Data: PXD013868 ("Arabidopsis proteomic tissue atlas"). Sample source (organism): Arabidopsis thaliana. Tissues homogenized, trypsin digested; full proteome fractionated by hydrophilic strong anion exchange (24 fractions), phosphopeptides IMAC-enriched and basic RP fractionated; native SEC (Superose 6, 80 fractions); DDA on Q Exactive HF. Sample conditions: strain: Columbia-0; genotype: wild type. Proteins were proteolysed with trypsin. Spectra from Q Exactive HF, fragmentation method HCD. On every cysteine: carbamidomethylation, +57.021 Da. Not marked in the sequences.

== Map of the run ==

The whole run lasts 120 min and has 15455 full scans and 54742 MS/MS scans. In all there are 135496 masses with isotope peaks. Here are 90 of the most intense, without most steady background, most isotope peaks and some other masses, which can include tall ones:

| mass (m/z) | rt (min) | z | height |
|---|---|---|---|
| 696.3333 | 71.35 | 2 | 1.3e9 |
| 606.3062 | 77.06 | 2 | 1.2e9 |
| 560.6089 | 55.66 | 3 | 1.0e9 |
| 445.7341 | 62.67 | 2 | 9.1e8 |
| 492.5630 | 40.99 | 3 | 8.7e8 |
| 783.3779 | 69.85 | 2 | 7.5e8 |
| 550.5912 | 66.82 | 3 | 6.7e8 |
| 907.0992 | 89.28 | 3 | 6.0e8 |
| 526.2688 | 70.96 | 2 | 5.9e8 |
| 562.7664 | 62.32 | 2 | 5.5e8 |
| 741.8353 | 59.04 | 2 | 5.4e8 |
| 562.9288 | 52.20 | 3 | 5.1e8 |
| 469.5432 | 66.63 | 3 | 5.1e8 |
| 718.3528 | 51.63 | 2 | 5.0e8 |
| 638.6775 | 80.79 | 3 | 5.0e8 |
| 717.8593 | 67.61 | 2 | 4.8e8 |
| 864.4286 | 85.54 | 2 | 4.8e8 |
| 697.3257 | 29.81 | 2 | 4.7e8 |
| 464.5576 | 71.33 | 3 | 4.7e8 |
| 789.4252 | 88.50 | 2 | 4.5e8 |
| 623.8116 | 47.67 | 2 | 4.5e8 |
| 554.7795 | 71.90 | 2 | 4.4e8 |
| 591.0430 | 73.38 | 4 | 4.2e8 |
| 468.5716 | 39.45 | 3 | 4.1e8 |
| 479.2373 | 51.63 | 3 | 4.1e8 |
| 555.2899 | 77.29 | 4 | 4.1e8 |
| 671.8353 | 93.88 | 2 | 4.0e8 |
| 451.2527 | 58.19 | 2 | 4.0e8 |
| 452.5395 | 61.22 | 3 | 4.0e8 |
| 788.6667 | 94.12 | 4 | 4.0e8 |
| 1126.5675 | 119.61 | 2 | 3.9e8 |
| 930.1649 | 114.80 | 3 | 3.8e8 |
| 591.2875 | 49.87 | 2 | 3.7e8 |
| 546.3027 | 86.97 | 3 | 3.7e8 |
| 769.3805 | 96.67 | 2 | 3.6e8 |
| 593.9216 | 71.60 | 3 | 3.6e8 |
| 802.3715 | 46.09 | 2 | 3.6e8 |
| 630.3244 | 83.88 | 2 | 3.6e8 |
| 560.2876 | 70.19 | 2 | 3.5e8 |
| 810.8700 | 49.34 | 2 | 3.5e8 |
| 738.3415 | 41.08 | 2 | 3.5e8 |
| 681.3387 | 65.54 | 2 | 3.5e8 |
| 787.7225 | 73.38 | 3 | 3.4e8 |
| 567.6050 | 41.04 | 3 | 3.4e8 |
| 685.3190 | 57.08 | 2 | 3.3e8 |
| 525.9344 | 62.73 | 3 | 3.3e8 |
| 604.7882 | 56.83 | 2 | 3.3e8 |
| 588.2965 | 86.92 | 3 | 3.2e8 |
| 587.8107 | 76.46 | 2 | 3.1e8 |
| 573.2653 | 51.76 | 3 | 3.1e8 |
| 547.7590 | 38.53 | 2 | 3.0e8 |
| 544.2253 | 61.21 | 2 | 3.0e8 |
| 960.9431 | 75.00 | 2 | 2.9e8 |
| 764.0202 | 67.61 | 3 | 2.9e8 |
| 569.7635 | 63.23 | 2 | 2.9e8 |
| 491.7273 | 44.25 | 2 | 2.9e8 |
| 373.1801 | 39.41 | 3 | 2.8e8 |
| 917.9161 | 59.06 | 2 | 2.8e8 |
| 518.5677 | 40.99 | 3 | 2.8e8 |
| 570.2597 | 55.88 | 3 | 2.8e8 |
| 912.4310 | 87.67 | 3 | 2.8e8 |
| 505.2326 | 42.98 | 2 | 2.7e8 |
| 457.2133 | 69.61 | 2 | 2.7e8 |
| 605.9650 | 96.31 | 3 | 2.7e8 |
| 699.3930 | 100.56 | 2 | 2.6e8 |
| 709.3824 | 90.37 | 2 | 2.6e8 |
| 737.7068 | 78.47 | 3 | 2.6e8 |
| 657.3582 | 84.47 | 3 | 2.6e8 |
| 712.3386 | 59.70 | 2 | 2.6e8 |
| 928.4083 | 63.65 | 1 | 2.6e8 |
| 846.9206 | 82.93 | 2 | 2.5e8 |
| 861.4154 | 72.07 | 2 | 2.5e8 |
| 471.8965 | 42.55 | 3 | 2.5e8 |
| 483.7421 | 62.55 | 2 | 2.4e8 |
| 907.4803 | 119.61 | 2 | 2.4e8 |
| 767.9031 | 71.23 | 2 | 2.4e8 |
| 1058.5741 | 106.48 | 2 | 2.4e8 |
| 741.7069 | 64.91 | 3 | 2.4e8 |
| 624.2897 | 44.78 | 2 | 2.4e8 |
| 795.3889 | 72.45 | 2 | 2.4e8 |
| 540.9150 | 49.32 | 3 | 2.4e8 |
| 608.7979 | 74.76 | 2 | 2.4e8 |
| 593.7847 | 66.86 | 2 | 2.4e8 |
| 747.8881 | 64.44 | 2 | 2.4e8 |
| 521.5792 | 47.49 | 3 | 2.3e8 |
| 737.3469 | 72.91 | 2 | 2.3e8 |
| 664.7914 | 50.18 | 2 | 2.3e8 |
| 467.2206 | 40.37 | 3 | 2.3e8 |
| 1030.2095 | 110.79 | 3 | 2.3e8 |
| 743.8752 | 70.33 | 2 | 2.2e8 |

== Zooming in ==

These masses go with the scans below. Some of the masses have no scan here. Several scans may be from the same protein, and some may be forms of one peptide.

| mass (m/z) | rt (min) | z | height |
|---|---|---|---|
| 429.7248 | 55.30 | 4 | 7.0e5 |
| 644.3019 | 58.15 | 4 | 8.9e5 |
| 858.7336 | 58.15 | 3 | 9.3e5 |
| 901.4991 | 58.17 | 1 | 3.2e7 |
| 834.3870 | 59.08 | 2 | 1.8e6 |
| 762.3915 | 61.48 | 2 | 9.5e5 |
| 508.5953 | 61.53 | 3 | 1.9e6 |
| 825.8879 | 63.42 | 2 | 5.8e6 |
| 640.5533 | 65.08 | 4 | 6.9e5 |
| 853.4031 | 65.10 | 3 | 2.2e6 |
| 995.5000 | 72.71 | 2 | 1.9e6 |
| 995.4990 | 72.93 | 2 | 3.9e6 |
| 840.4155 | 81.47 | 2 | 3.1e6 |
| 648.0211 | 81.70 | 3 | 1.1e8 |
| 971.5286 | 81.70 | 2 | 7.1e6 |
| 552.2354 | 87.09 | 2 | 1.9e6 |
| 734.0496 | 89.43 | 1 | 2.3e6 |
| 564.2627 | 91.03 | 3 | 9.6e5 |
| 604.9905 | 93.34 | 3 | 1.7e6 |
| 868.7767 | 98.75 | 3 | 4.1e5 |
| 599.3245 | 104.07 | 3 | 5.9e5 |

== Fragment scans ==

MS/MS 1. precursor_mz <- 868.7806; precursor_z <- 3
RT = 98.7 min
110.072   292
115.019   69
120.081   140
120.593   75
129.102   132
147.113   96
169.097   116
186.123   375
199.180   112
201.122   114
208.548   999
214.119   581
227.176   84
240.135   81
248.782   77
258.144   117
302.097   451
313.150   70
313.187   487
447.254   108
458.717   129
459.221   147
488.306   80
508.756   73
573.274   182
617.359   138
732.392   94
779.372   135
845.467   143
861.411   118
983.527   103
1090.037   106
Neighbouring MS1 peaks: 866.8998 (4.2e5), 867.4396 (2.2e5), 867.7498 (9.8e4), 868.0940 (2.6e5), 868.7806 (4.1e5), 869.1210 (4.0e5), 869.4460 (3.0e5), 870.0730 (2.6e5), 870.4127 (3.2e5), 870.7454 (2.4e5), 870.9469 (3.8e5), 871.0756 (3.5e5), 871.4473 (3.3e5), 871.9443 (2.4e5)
What each peak is:
147.113 y1 +K
447.254 y4 +TQA
617.359 y6 +AV
732.392 y7 +N(+0.98)
845.467 y8 +L
1090.037 y20^2
214.119 b2 +NV
313.187 b3 +V
129.102 y1-18
201.122 y2-17
186.123 a2
Leading candidate: NVVLSIDTDKTSEEDLLN(+0.98)AVTQAK
Certainty: 90%
Other contenders: none close

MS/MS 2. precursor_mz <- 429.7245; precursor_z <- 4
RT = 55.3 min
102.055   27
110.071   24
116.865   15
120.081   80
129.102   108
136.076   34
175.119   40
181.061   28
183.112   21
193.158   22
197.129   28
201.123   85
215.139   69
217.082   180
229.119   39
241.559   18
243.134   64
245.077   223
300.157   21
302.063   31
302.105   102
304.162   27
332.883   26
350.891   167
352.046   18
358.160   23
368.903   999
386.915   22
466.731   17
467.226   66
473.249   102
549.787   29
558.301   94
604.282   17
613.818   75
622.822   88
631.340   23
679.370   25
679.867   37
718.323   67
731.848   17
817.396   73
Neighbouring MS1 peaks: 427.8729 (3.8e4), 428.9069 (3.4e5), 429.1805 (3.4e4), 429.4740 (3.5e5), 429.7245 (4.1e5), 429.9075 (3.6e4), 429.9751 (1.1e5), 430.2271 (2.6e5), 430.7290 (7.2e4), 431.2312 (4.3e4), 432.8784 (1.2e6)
What each peak is:
175.119 y1 +R
304.162 y2 +E
467.226 y3 +Y
604.282 y4 +H
718.323 y5 +N
817.396 y6 +V
473.249 y7^2 +K
558.301 y9^2 +GI
622.822 y10^2 +E
679.370 y11^2 +L
229.119 b2 +LD
358.160 b3 +E
549.787 y9-17^2
613.818 y10-18^2
201.123 a2
300.157 internal LEG
102.055 imm. E
110.071 imm. H
136.076 imm. Y
679.867 y11^2 iso1
Leading candidate: LDELEGIKVNHYER as its M+1 isotope
Certainty: 90%
Other contenders: none close

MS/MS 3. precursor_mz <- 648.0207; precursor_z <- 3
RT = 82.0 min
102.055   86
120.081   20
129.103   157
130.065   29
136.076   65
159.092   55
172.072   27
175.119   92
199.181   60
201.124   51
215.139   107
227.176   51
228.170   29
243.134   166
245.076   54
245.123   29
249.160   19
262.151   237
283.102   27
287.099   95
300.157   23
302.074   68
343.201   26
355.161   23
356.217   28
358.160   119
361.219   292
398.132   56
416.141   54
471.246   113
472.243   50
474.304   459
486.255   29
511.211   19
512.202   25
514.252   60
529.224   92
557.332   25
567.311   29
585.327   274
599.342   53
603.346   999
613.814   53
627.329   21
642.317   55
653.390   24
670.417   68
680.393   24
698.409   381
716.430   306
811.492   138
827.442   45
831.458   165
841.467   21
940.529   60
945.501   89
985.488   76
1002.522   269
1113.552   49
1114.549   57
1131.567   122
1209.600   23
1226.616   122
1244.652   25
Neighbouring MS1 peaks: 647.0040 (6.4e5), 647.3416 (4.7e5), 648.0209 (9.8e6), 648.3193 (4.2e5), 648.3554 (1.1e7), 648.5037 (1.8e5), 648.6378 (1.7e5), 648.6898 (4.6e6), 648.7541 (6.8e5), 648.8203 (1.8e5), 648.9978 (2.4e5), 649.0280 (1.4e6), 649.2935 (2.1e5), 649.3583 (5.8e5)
What each peak is:
175.119 y1 +R
262.151 y2 +S
361.219 y3 +V
474.304 y4 +L
603.346 y5 +E
716.430 y6 +I
831.458 y7 +D
945.501 y8 +N
1002.522 y9 +G
1131.567 y10 +E
1244.652 y11 +L
228.170 b2 +VK
343.201 b3 +D
472.243 b4 +E
585.327 b5 +I
698.409 b6 +I
811.492 b7 +L
940.529 b8 +E
1226.616 b11 +GND
613.814 b11^2
245.123 y2-17
985.488 y9-17
1113.552 y10-18
1114.549 y10-17
567.311 b5-18
680.393 b6-18
1209.600 b11-17
557.332 a5
670.417 a6
172.072 internal GN
199.181 internal II-28
215.139 internal EI-28
227.176 internal II
243.134 internal EI
245.076 internal DE
287.099 internal GND
300.157 internal LEG
356.217 internal EII
358.160 internal DEI
416.141 internal EGND
471.246 internal DEII
486.255 internal KDEI
102.055 imm. E
Leading candidate: VKDEIILEGNDIELVSR
Certainty: 98%
Other contenders: none close

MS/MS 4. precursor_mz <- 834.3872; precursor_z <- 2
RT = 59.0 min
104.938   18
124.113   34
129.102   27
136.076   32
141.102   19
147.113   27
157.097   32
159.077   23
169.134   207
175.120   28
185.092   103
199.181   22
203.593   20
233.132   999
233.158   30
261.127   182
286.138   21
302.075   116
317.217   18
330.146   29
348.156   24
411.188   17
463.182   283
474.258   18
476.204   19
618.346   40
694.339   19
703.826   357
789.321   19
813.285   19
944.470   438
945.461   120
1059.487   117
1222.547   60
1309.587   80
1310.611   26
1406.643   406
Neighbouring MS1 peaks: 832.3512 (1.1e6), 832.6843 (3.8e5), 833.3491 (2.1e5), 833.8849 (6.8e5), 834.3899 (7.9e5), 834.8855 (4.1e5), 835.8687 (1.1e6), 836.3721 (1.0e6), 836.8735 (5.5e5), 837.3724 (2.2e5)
What each peak is:
147.113 y1 +K
317.217 y3 +GL
618.346 y6 +TEA
944.470 y9 +PND
1059.487 y10 +D
1222.547 y11 +Y
1309.587 y12 +S
1406.643 y13 +P
703.826 y13^2
261.127 b2 +M(+15.99)I
129.102 y1-18
233.132 a2
157.097 internal PS-28
185.092 internal PS
330.146 internal PSY-18
348.156 internal PSY
463.182 internal PSYD
136.076 imm. Y
Leading candidate: M(+15.99)IPSYDPNDTEAGLK as its M+1 isotope
Certainty: 99%
Other contenders: none close

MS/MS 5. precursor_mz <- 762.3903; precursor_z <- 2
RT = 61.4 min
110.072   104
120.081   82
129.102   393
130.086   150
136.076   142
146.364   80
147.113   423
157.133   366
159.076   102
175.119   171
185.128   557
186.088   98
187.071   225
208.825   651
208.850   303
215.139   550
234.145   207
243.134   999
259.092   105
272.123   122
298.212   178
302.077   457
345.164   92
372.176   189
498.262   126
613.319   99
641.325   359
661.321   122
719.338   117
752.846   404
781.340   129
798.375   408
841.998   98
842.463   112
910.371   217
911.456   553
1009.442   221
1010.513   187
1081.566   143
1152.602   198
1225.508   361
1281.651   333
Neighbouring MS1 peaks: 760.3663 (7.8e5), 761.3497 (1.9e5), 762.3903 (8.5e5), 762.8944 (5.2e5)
What each peak is:
147.113 y1 +K
234.145 y2 +S
498.262 y4 +TY
661.321 y5 +Y
798.375 y6 +H
911.456 y7 +L
1081.566 y9 +AV
1152.602 y10 +A
1281.651 y11 +E
641.325 y11^2
243.134 b2 +LE
372.176 b3 +E
613.319 b6 +AAV
129.102 y1-18
130.086 y1-17
781.340 y6-17
215.139 a2
259.092 internal EE
272.123 internal EAA
110.072 imm. H
136.076 imm. Y
Leading candidate: LEEAAVLHYTYSK
Certainty: 99%
Other contenders: none close

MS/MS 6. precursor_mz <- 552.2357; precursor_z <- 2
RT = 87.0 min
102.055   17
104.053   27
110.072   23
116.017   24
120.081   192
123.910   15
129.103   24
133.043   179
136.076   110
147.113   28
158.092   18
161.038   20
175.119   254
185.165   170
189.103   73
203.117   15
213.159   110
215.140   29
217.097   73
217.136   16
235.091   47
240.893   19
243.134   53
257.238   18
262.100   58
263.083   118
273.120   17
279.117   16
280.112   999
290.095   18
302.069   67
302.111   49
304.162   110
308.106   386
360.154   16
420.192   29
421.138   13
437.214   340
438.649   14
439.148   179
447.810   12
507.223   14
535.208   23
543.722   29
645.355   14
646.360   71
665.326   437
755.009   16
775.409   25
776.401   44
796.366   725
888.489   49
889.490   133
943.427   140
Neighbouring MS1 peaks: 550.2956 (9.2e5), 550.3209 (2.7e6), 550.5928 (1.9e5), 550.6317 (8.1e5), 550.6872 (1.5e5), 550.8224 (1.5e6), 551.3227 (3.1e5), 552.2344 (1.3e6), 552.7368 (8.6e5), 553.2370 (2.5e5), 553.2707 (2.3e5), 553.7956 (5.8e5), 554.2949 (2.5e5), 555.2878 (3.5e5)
What each peak is:
175.119 y1 +R
437.214 y3 +FD
665.326 y5 +LD
796.366 y6 +M
943.427 y7 +F
308.106 b2 +CF
439.148 b3 +M
158.092 y1-17
273.120 y2-17
420.192 y3-17
290.095 b2-18
421.138 b3-18
133.043 a1
280.112 a2
543.722 parent-17^2
279.117 internal FM
104.053 imm. M
120.081 imm. F
Leading candidate: CFMLDFDR
Certainty: 99%
Other contenders: none close

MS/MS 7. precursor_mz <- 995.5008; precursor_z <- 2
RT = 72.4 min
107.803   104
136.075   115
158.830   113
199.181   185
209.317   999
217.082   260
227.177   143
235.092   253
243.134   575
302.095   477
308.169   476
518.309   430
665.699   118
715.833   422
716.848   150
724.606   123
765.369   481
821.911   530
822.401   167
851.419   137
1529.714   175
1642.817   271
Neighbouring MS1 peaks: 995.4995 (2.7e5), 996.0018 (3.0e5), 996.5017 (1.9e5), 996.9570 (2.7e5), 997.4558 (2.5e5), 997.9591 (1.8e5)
What each peak is:
235.092 y2 +ES
308.169 b3 +GHL
518.309 b5 +PL
715.833 b13^2
1529.714 b14 +V
765.369 b14^2
1642.817 b15 +I
821.911 b15^2
217.082 y2-18
199.181 internal II-28
227.177 internal II
243.134 internal IE
Leading candidate: GHLPLPQDSNQNEVIIES
Certainty: 90%
Other contenders: none close

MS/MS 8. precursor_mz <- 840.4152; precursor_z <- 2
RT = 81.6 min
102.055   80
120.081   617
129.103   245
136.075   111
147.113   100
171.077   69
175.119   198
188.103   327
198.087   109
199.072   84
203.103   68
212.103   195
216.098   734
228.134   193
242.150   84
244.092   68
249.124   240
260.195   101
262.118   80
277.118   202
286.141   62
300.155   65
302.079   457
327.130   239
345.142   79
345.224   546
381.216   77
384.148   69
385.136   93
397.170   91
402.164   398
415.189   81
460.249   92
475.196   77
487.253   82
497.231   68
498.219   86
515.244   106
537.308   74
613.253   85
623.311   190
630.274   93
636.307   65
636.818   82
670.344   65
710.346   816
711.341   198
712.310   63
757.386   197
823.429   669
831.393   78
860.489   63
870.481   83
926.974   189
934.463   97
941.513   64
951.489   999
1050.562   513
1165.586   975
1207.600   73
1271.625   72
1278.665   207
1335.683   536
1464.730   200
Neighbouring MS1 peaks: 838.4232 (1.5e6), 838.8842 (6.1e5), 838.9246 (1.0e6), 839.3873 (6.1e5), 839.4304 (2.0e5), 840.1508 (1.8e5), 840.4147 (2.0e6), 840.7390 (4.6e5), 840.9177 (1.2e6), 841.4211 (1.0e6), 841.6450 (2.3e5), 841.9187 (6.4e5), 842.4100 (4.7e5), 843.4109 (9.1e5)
What each peak is:
175.119 y1 +R
345.224 y3 +GL
460.249 y4 +D
623.311 y5 +Y
710.346 y6 +S
823.429 y7 +L
951.489 y8 +Q
1050.562 y9 +V
1165.586 y10 +D
1278.665 y11 +L
1335.683 y12 +G
1464.730 y13 +E
216.098 b2 +NT
345.142 b3 +E
402.164 b4 +G
515.244 b5 +L
630.274 b6 +D
934.463 y8-17
198.087 b2-18
199.072 b2-17
327.130 b3-18
384.148 b4-18
385.136 b4-17
497.231 b5-18
498.219 b5-17
613.253 b6-17
711.341 b7-18
712.310 b7-17
188.103 a2
487.253 a5
228.134 internal VQ
242.150 internal QL
286.141 internal GLD
300.155 internal EGL
102.055 imm. E
136.075 imm. Y
Leading candidate: NTEGLDVQLSYDGLR
Certainty: 99%
Other contenders: none close

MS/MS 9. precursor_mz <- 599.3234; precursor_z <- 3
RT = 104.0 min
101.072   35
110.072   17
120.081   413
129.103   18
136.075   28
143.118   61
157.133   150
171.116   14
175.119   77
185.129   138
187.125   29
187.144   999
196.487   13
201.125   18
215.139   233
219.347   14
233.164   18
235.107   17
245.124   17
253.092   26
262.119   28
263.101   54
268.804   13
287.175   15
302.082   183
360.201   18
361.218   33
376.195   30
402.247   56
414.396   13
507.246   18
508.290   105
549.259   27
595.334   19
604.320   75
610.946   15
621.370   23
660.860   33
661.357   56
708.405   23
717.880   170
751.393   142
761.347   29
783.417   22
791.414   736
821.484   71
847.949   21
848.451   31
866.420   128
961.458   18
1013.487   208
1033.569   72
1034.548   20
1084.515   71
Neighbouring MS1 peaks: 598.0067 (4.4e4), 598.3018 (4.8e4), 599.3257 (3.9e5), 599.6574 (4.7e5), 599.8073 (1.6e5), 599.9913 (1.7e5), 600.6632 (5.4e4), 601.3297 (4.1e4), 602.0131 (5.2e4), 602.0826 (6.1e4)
What each peak is:
175.119 y1 +R
361.218 y3 +VS
508.290 y4 +F
621.370 y5 +L
708.405 y6 +S
821.484 y7 +I
1033.569 y9 +PD
595.334 y10^2 +R
660.860 y11^2 +M
717.880 y12^2 +N
791.414 y13^2 +F
847.949 y14^2 +L
215.139 b2 +TL
245.124 y2-17
402.247 y7-18^2
187.144 a2
201.125 internal IS
262.119 internal FN
549.259 internal FNMR
120.081 imm. F
848.451 y14^2 iso1
Leading candidate: TLFNMRPDISLFVSR
Certainty: 99%
Other contenders: none close

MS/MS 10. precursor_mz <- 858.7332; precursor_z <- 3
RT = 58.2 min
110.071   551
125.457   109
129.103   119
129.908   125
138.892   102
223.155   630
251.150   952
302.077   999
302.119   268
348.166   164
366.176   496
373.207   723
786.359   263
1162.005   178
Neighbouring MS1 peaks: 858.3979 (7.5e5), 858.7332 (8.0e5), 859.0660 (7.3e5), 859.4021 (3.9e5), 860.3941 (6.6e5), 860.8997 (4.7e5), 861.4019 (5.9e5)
What each peak is:
373.207 y3 +PEK
786.359 y7
251.150 b2 +HL
366.176 b3 +D
129.103 y1-18
348.166 b3-18
223.155 a2
110.071 imm. H
Leading candidate: HLDPSIYLM(+15.99)NDENKTPSNDPEK as its M+1 isotope
Certainty: 60%
Other contenders: none close

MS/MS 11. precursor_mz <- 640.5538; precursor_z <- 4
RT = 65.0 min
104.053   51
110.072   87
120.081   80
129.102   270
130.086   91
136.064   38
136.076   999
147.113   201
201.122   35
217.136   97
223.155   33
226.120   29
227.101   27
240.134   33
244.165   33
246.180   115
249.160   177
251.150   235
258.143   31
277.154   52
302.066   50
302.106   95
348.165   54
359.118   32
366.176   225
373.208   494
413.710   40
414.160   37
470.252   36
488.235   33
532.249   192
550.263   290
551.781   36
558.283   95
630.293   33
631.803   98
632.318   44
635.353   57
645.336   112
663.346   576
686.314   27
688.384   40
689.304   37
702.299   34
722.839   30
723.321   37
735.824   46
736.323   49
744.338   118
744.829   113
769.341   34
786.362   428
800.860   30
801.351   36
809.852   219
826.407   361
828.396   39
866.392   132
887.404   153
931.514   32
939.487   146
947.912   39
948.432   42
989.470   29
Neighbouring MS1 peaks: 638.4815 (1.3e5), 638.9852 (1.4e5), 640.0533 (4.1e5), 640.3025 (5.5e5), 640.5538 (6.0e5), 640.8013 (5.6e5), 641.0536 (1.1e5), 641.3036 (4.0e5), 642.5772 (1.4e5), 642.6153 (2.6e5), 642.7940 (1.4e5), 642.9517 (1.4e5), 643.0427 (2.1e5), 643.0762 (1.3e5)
What each peak is:
147.113 y1 +K
373.208 y3 +PE
488.235 y4 +D
689.304 y6 +SN
786.362 y7 +P
887.404 y8 +T
744.338 y13^2
809.852 y14^2 +M
866.392 y15^2 +L
251.150 b2 +HL
366.176 b3 +D
550.263 b5 +PS
663.346 b6 +I
826.407 b7 +Y
413.710 b7^2
939.487 b8 +L
470.252 b8^2
129.102 y1-18
130.086 y1-17
258.143 y2-18
769.341 y7-17
735.824 y13-17^2
801.351 y14-17^2
348.165 b3-18
532.249 b5-18
645.336 b6-18
223.155 a2
635.353 a6
201.122 internal SI
227.101 internal PE
249.160 internal IY-28
277.154 internal IY
359.118 internal NDE
414.160 internal PSND
104.053 imm. M
110.072 imm. H
136.076 imm. Y
736.323 y13-17^2 iso1
Leading candidate: HLDPSIYLMNDENKTPSNDPEK as its M+2 isotope
Certainty: 99%
Other contenders: none close

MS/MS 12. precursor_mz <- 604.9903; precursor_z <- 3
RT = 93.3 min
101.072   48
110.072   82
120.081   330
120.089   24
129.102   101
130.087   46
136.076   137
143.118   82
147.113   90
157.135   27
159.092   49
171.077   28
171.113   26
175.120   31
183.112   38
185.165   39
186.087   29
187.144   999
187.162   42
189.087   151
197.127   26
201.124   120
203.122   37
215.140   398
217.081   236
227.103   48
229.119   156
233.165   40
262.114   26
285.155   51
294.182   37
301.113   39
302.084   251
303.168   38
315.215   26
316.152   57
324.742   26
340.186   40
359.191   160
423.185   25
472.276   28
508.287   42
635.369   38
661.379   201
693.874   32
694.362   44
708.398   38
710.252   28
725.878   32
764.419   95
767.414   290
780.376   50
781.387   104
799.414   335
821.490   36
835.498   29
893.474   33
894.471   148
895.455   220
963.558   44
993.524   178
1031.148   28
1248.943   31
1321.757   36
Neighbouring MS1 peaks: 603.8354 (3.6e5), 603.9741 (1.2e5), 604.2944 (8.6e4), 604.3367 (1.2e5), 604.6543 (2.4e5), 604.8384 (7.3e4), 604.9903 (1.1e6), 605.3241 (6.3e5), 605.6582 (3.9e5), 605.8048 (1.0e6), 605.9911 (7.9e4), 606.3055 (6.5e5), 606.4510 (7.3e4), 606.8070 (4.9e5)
What each peak is:
175.120 y1 +R
508.287 y4 +FVS
708.398 y6 +SL
821.490 y7 +I
725.878 y12^2
799.414 y13^2 +F
215.140 b2 +TL
767.414 y13-64^2
197.127 b2-18
187.144 a2
316.152 internal DIS
120.081 imm. F
Leading candidate: TLFNM(+15.99)RPDISLFVSR as its M+1 isotope
Certainty: 60%
Other contenders: none close

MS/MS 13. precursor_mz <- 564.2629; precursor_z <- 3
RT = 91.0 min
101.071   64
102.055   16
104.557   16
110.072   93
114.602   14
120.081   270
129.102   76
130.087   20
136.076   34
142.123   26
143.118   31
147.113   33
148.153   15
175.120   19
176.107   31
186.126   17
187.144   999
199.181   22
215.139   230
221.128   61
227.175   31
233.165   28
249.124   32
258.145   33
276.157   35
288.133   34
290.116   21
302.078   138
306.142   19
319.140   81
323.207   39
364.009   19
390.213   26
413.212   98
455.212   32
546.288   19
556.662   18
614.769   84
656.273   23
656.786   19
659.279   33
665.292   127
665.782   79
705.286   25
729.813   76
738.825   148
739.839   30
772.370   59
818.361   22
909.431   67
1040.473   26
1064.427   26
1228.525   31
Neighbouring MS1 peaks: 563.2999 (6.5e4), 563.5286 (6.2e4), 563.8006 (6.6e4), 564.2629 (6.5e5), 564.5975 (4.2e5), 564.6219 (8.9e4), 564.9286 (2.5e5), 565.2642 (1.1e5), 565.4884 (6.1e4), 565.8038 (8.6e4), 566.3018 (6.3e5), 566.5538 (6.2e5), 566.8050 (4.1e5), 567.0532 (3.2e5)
What each peak is:
147.113 y1 +K
276.157 y2 +E
413.212 y3 +H
659.279 y5 +MD
772.370 y6 +L
909.431 y7 +H
455.212 y7^2
1040.473 y8 +M
1228.525 y10 +GM
614.769 y10^2
665.292 y11^2 +T
738.825 y12^2 +F
215.139 b2 +TL
129.102 y1-18
130.087 y1-17
258.145 y2-18
656.273 y11-18^2
656.786 y11-17^2
729.813 y12-18^2
187.144 a2
221.128 internal FT-28
249.124 internal FT
290.116 internal TGM
102.055 imm. E
110.072 imm. H
120.081 imm. F
Leading candidate: TLFTGMMHLMDHEK
Certainty: 99%
Other contenders: none close

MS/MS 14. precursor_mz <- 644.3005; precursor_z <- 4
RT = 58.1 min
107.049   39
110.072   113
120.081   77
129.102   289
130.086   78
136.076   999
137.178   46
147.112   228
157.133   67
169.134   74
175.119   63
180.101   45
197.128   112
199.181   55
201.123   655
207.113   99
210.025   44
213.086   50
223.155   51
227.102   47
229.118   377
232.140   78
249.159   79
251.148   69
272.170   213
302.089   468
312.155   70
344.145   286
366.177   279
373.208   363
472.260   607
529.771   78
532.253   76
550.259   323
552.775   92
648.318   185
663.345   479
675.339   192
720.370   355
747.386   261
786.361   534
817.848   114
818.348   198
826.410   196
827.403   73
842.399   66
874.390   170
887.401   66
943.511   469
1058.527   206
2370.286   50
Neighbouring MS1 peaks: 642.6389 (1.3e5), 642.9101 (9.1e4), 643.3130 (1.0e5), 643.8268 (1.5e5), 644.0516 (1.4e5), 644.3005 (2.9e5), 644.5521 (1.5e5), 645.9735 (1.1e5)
What each peak is:
147.112 y1 +K
373.208 y3 +PE
786.361 y7
887.401 y8 +T
817.848 y14^2
874.390 y15^2 +L
251.148 b2 +HL
366.177 b3 +D
550.259 b5 +PS
663.345 b6 +I
826.410 b7 +Y
129.102 y1-18
130.086 y1-17
532.253 b5-18
223.155 a2
201.123 internal SI
213.086 internal DP
227.102 internal PE
229.118 internal LD
110.072 imm. H
136.076 imm. Y
818.348 y14^2 iso1
Leading candidate: HLDPSIYLM(+15.99)NDENKTPSNDPEK as its M+1 isotope
Certainty: 90%
Other contenders: none close

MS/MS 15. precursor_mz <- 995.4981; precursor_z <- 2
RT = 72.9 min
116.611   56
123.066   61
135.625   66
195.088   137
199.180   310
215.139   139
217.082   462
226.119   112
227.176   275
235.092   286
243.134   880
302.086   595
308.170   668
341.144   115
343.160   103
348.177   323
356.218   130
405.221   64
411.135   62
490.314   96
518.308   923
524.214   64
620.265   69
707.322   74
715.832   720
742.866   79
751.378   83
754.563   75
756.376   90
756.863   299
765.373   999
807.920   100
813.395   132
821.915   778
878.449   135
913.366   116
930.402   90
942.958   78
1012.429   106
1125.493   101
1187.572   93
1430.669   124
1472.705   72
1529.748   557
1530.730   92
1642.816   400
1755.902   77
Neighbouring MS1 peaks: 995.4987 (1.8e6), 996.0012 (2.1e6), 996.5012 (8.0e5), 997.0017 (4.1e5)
The same precursor as scan 7. Shared peaks include scan 7's b3, b5, b13^2, b14^2, b15, b15^2 and y2.
What each peak is:
235.092 y2 +ES
348.177 y3 +I
1472.705 y13
195.088 b2 +GH
308.170 b3 +L
405.221 b4 +P
518.308 b5 +L
1187.572 b11
1430.669 b13 +NE
715.832 b13^2
1529.748 b14 +V
765.373 b14^2
1642.816 b15 +I
821.915 b15^2
1755.902 b16 +I
878.449 b16^2
942.958 b17^2 +E
217.082 y2-18
707.322 b13-17^2
756.376 b14-18^2
756.863 b14-17^2
813.395 b15-17^2
490.314 a5
199.180 internal II-28
215.139 internal IE-28
226.119 internal PQ
227.176 internal II
243.134 internal IE
341.144 internal PQD
343.160 internal NEV
356.218 internal IIE
Leading candidate: GHLPLPQDSNQNEVIIES
Certainty: 99%
Other contenders: none close

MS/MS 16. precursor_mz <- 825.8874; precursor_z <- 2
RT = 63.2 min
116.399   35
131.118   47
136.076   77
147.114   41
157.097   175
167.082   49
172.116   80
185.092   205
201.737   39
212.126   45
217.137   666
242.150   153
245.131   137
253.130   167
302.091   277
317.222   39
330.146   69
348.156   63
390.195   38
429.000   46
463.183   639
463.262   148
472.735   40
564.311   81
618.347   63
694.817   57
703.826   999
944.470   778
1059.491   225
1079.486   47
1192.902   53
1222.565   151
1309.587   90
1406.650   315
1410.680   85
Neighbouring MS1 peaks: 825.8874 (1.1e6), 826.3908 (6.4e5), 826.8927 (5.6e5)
What each peak is:
147.114 y1 +K
317.222 y3 +GL
618.347 y6 +TEA
944.470 y9 +PND
472.735 y9^2
1059.491 y10 +D
1222.565 y11 +Y
1309.587 y12 +S
1406.650 y13 +P
703.826 y13^2
245.131 b2 +MI
694.817 y13-18^2
217.137 a2
157.097 internal PS-28
167.082 internal PS-18
185.092 internal PS
242.150 internal AGL
330.146 internal PSY-18
348.156 internal PSY
463.183 internal PSYD
136.076 imm. Y
Leading candidate: MIPSYDPNDTEAGLK
Certainty: 99%
Other contenders: none close

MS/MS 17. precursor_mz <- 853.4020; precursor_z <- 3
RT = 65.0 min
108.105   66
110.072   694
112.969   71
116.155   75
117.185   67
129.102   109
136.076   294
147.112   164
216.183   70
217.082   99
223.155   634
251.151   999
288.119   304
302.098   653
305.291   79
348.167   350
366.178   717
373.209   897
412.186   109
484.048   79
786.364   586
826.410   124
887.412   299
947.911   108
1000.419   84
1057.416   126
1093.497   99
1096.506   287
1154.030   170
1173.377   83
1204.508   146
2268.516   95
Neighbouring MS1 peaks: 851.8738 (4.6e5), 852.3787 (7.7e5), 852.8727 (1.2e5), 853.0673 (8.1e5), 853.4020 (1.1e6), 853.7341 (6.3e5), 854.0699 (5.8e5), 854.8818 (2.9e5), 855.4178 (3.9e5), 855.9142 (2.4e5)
What each peak is:
147.112 y1 +K
373.209 y3 +PE
786.364 y7
887.412 y8 +T
1096.506 y19^2
1154.030 y20^2 +D
251.151 b2 +HL
366.178 b3 +D
826.410 b7
129.102 y1-18
348.167 b3-18
223.155 a2
110.072 imm. H
136.076 imm. Y
Leading candidate: HLDPSIYLMNDENKTPSNDPEK as its M+1 isotope
Certainty: 90%
Other contenders: none close

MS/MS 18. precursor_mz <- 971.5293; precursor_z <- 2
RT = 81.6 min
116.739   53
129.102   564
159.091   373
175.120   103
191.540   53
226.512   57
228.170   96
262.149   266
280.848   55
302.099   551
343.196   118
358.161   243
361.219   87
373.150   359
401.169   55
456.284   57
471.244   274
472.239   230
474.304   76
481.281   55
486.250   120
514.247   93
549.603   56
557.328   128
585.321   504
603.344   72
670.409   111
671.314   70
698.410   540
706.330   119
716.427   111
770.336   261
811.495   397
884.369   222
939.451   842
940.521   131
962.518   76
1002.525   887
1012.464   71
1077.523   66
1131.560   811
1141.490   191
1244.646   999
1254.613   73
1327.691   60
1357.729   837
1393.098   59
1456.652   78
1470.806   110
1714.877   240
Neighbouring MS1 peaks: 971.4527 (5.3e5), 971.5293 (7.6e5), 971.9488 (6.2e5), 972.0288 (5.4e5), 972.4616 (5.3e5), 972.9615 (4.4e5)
The same neutral mass as scan 3, in a different charge state and at about the same time. The peaks in common include scan 3's y2, y3, y4, y5, y6, y9, y10 and y11.
What each peak is:
175.120 y1 +R
262.149 y2 +S
361.219 y3 +V
474.304 y4 +L
603.344 y5 +E
716.427 y6 +I
1002.525 y9 +GND
1131.560 y10 +E
1244.646 y11 +L
1357.729 y12 +I
1470.806 y13 +I
1714.877 y15 +DE
228.170 b2 +VK
343.196 b3 +D
472.239 b4 +E
585.321 b5 +I
698.410 b6 +I
811.495 b7 +L
940.521 b8 +E
557.328 a5
670.409 a6
962.518 parent-18^2
358.161 internal DEI
471.244 internal DEII
Leading candidate: VKDEIILEGNDIELVSR
Certainty: 99%
Other contenders: none close

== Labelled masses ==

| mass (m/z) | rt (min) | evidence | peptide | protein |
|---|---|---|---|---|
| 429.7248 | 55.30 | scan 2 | LDELEGIKVNHYER as its M+1 isotope | - |
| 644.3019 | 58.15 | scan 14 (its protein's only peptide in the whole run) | HLDPSIYLM(+15.99)NDENKTPSNDPEK as its M+1 isotope | MCI2.1 (rests on one peptide) |
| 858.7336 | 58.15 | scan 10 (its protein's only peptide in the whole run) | HLDPSIYLM(+15.99)NDENKTPSNDPEK as its M+1 isotope (uncertain) | MCI2.1, if the peptide is right (rests on one peptide) |
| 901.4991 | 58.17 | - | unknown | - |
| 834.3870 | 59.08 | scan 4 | M(+15.99)IPSYDPNDTEAGLK as its M+1 isotope | GH3.17 |
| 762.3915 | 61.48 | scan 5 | LEEAAVLHYTYSK | ELD1 |
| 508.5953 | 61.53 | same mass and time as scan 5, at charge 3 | LEEAAVLHYTYSK | ELD1 |
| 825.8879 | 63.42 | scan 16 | MIPSYDPNDTEAGLK | GH3.17 |
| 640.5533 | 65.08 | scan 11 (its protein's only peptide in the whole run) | HLDPSIYLMNDENKTPSNDPEK as its M+2 isotope | MCI2.1 (rests on one peptide) |
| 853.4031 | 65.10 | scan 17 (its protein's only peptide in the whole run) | HLDPSIYLMNDENKTPSNDPEK as its M+1 isotope | MCI2.1 (rests on one peptide) |
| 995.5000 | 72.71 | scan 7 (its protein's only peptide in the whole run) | GHLPLPQDSNQNEVIIES | CCR2 (rests on one peptide) |
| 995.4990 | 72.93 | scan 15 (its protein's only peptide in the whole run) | GHLPLPQDSNQNEVIIES | CCR2 (rests on one peptide) |
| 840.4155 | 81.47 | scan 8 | NTEGLDVQLSYDGLR | At3g13800 (Q570G3) |
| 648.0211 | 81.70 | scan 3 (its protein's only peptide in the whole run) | VKDEIILEGNDIELVSR | RPL9D (rests on one peptide) |
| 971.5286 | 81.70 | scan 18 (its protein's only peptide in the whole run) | VKDEIILEGNDIELVSR | RPL9D (rests on one peptide) |
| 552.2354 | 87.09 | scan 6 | CFMLDFDR | ELD1 (or a close relative) |
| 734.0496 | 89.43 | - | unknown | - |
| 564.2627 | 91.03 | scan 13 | TLFTGMMHLMDHEK | At3g13800 (Q570G3) |
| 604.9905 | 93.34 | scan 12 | TLFNM(+15.99)RPDISLFVSR as its M+1 isotope (uncertain) | D14, if the peptide is right |
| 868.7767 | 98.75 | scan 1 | NVVLSIDTDKTSEEDLLN(+0.98)AVTQAK | GH3.17 |
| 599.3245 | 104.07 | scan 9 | TLFNMRPDISLFVSR | D14 |

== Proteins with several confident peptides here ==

- Scans 1, 4 and 16: 2 peptides of Indole-3-acetic acid-amido synthetase GH3.17 (GH3.17, Q9FZ87). These scans cover residues 1-15 and 443-466 of its 609 residues.
- Scans 5 and 6: 2 peptides of Glycosyltransferase-like KOBITO 1 (ELD1, Q9C9Z9). These scans cover residues 360-372 and 395-402 of its 533 residues. 1 of the peptides could also come from a close relative.
- Scans 8 and 13: 2 peptides of At3g13800 (At3g13800, Q570G3). These scans cover residues 319-332 and 342-356 of its 361 residues.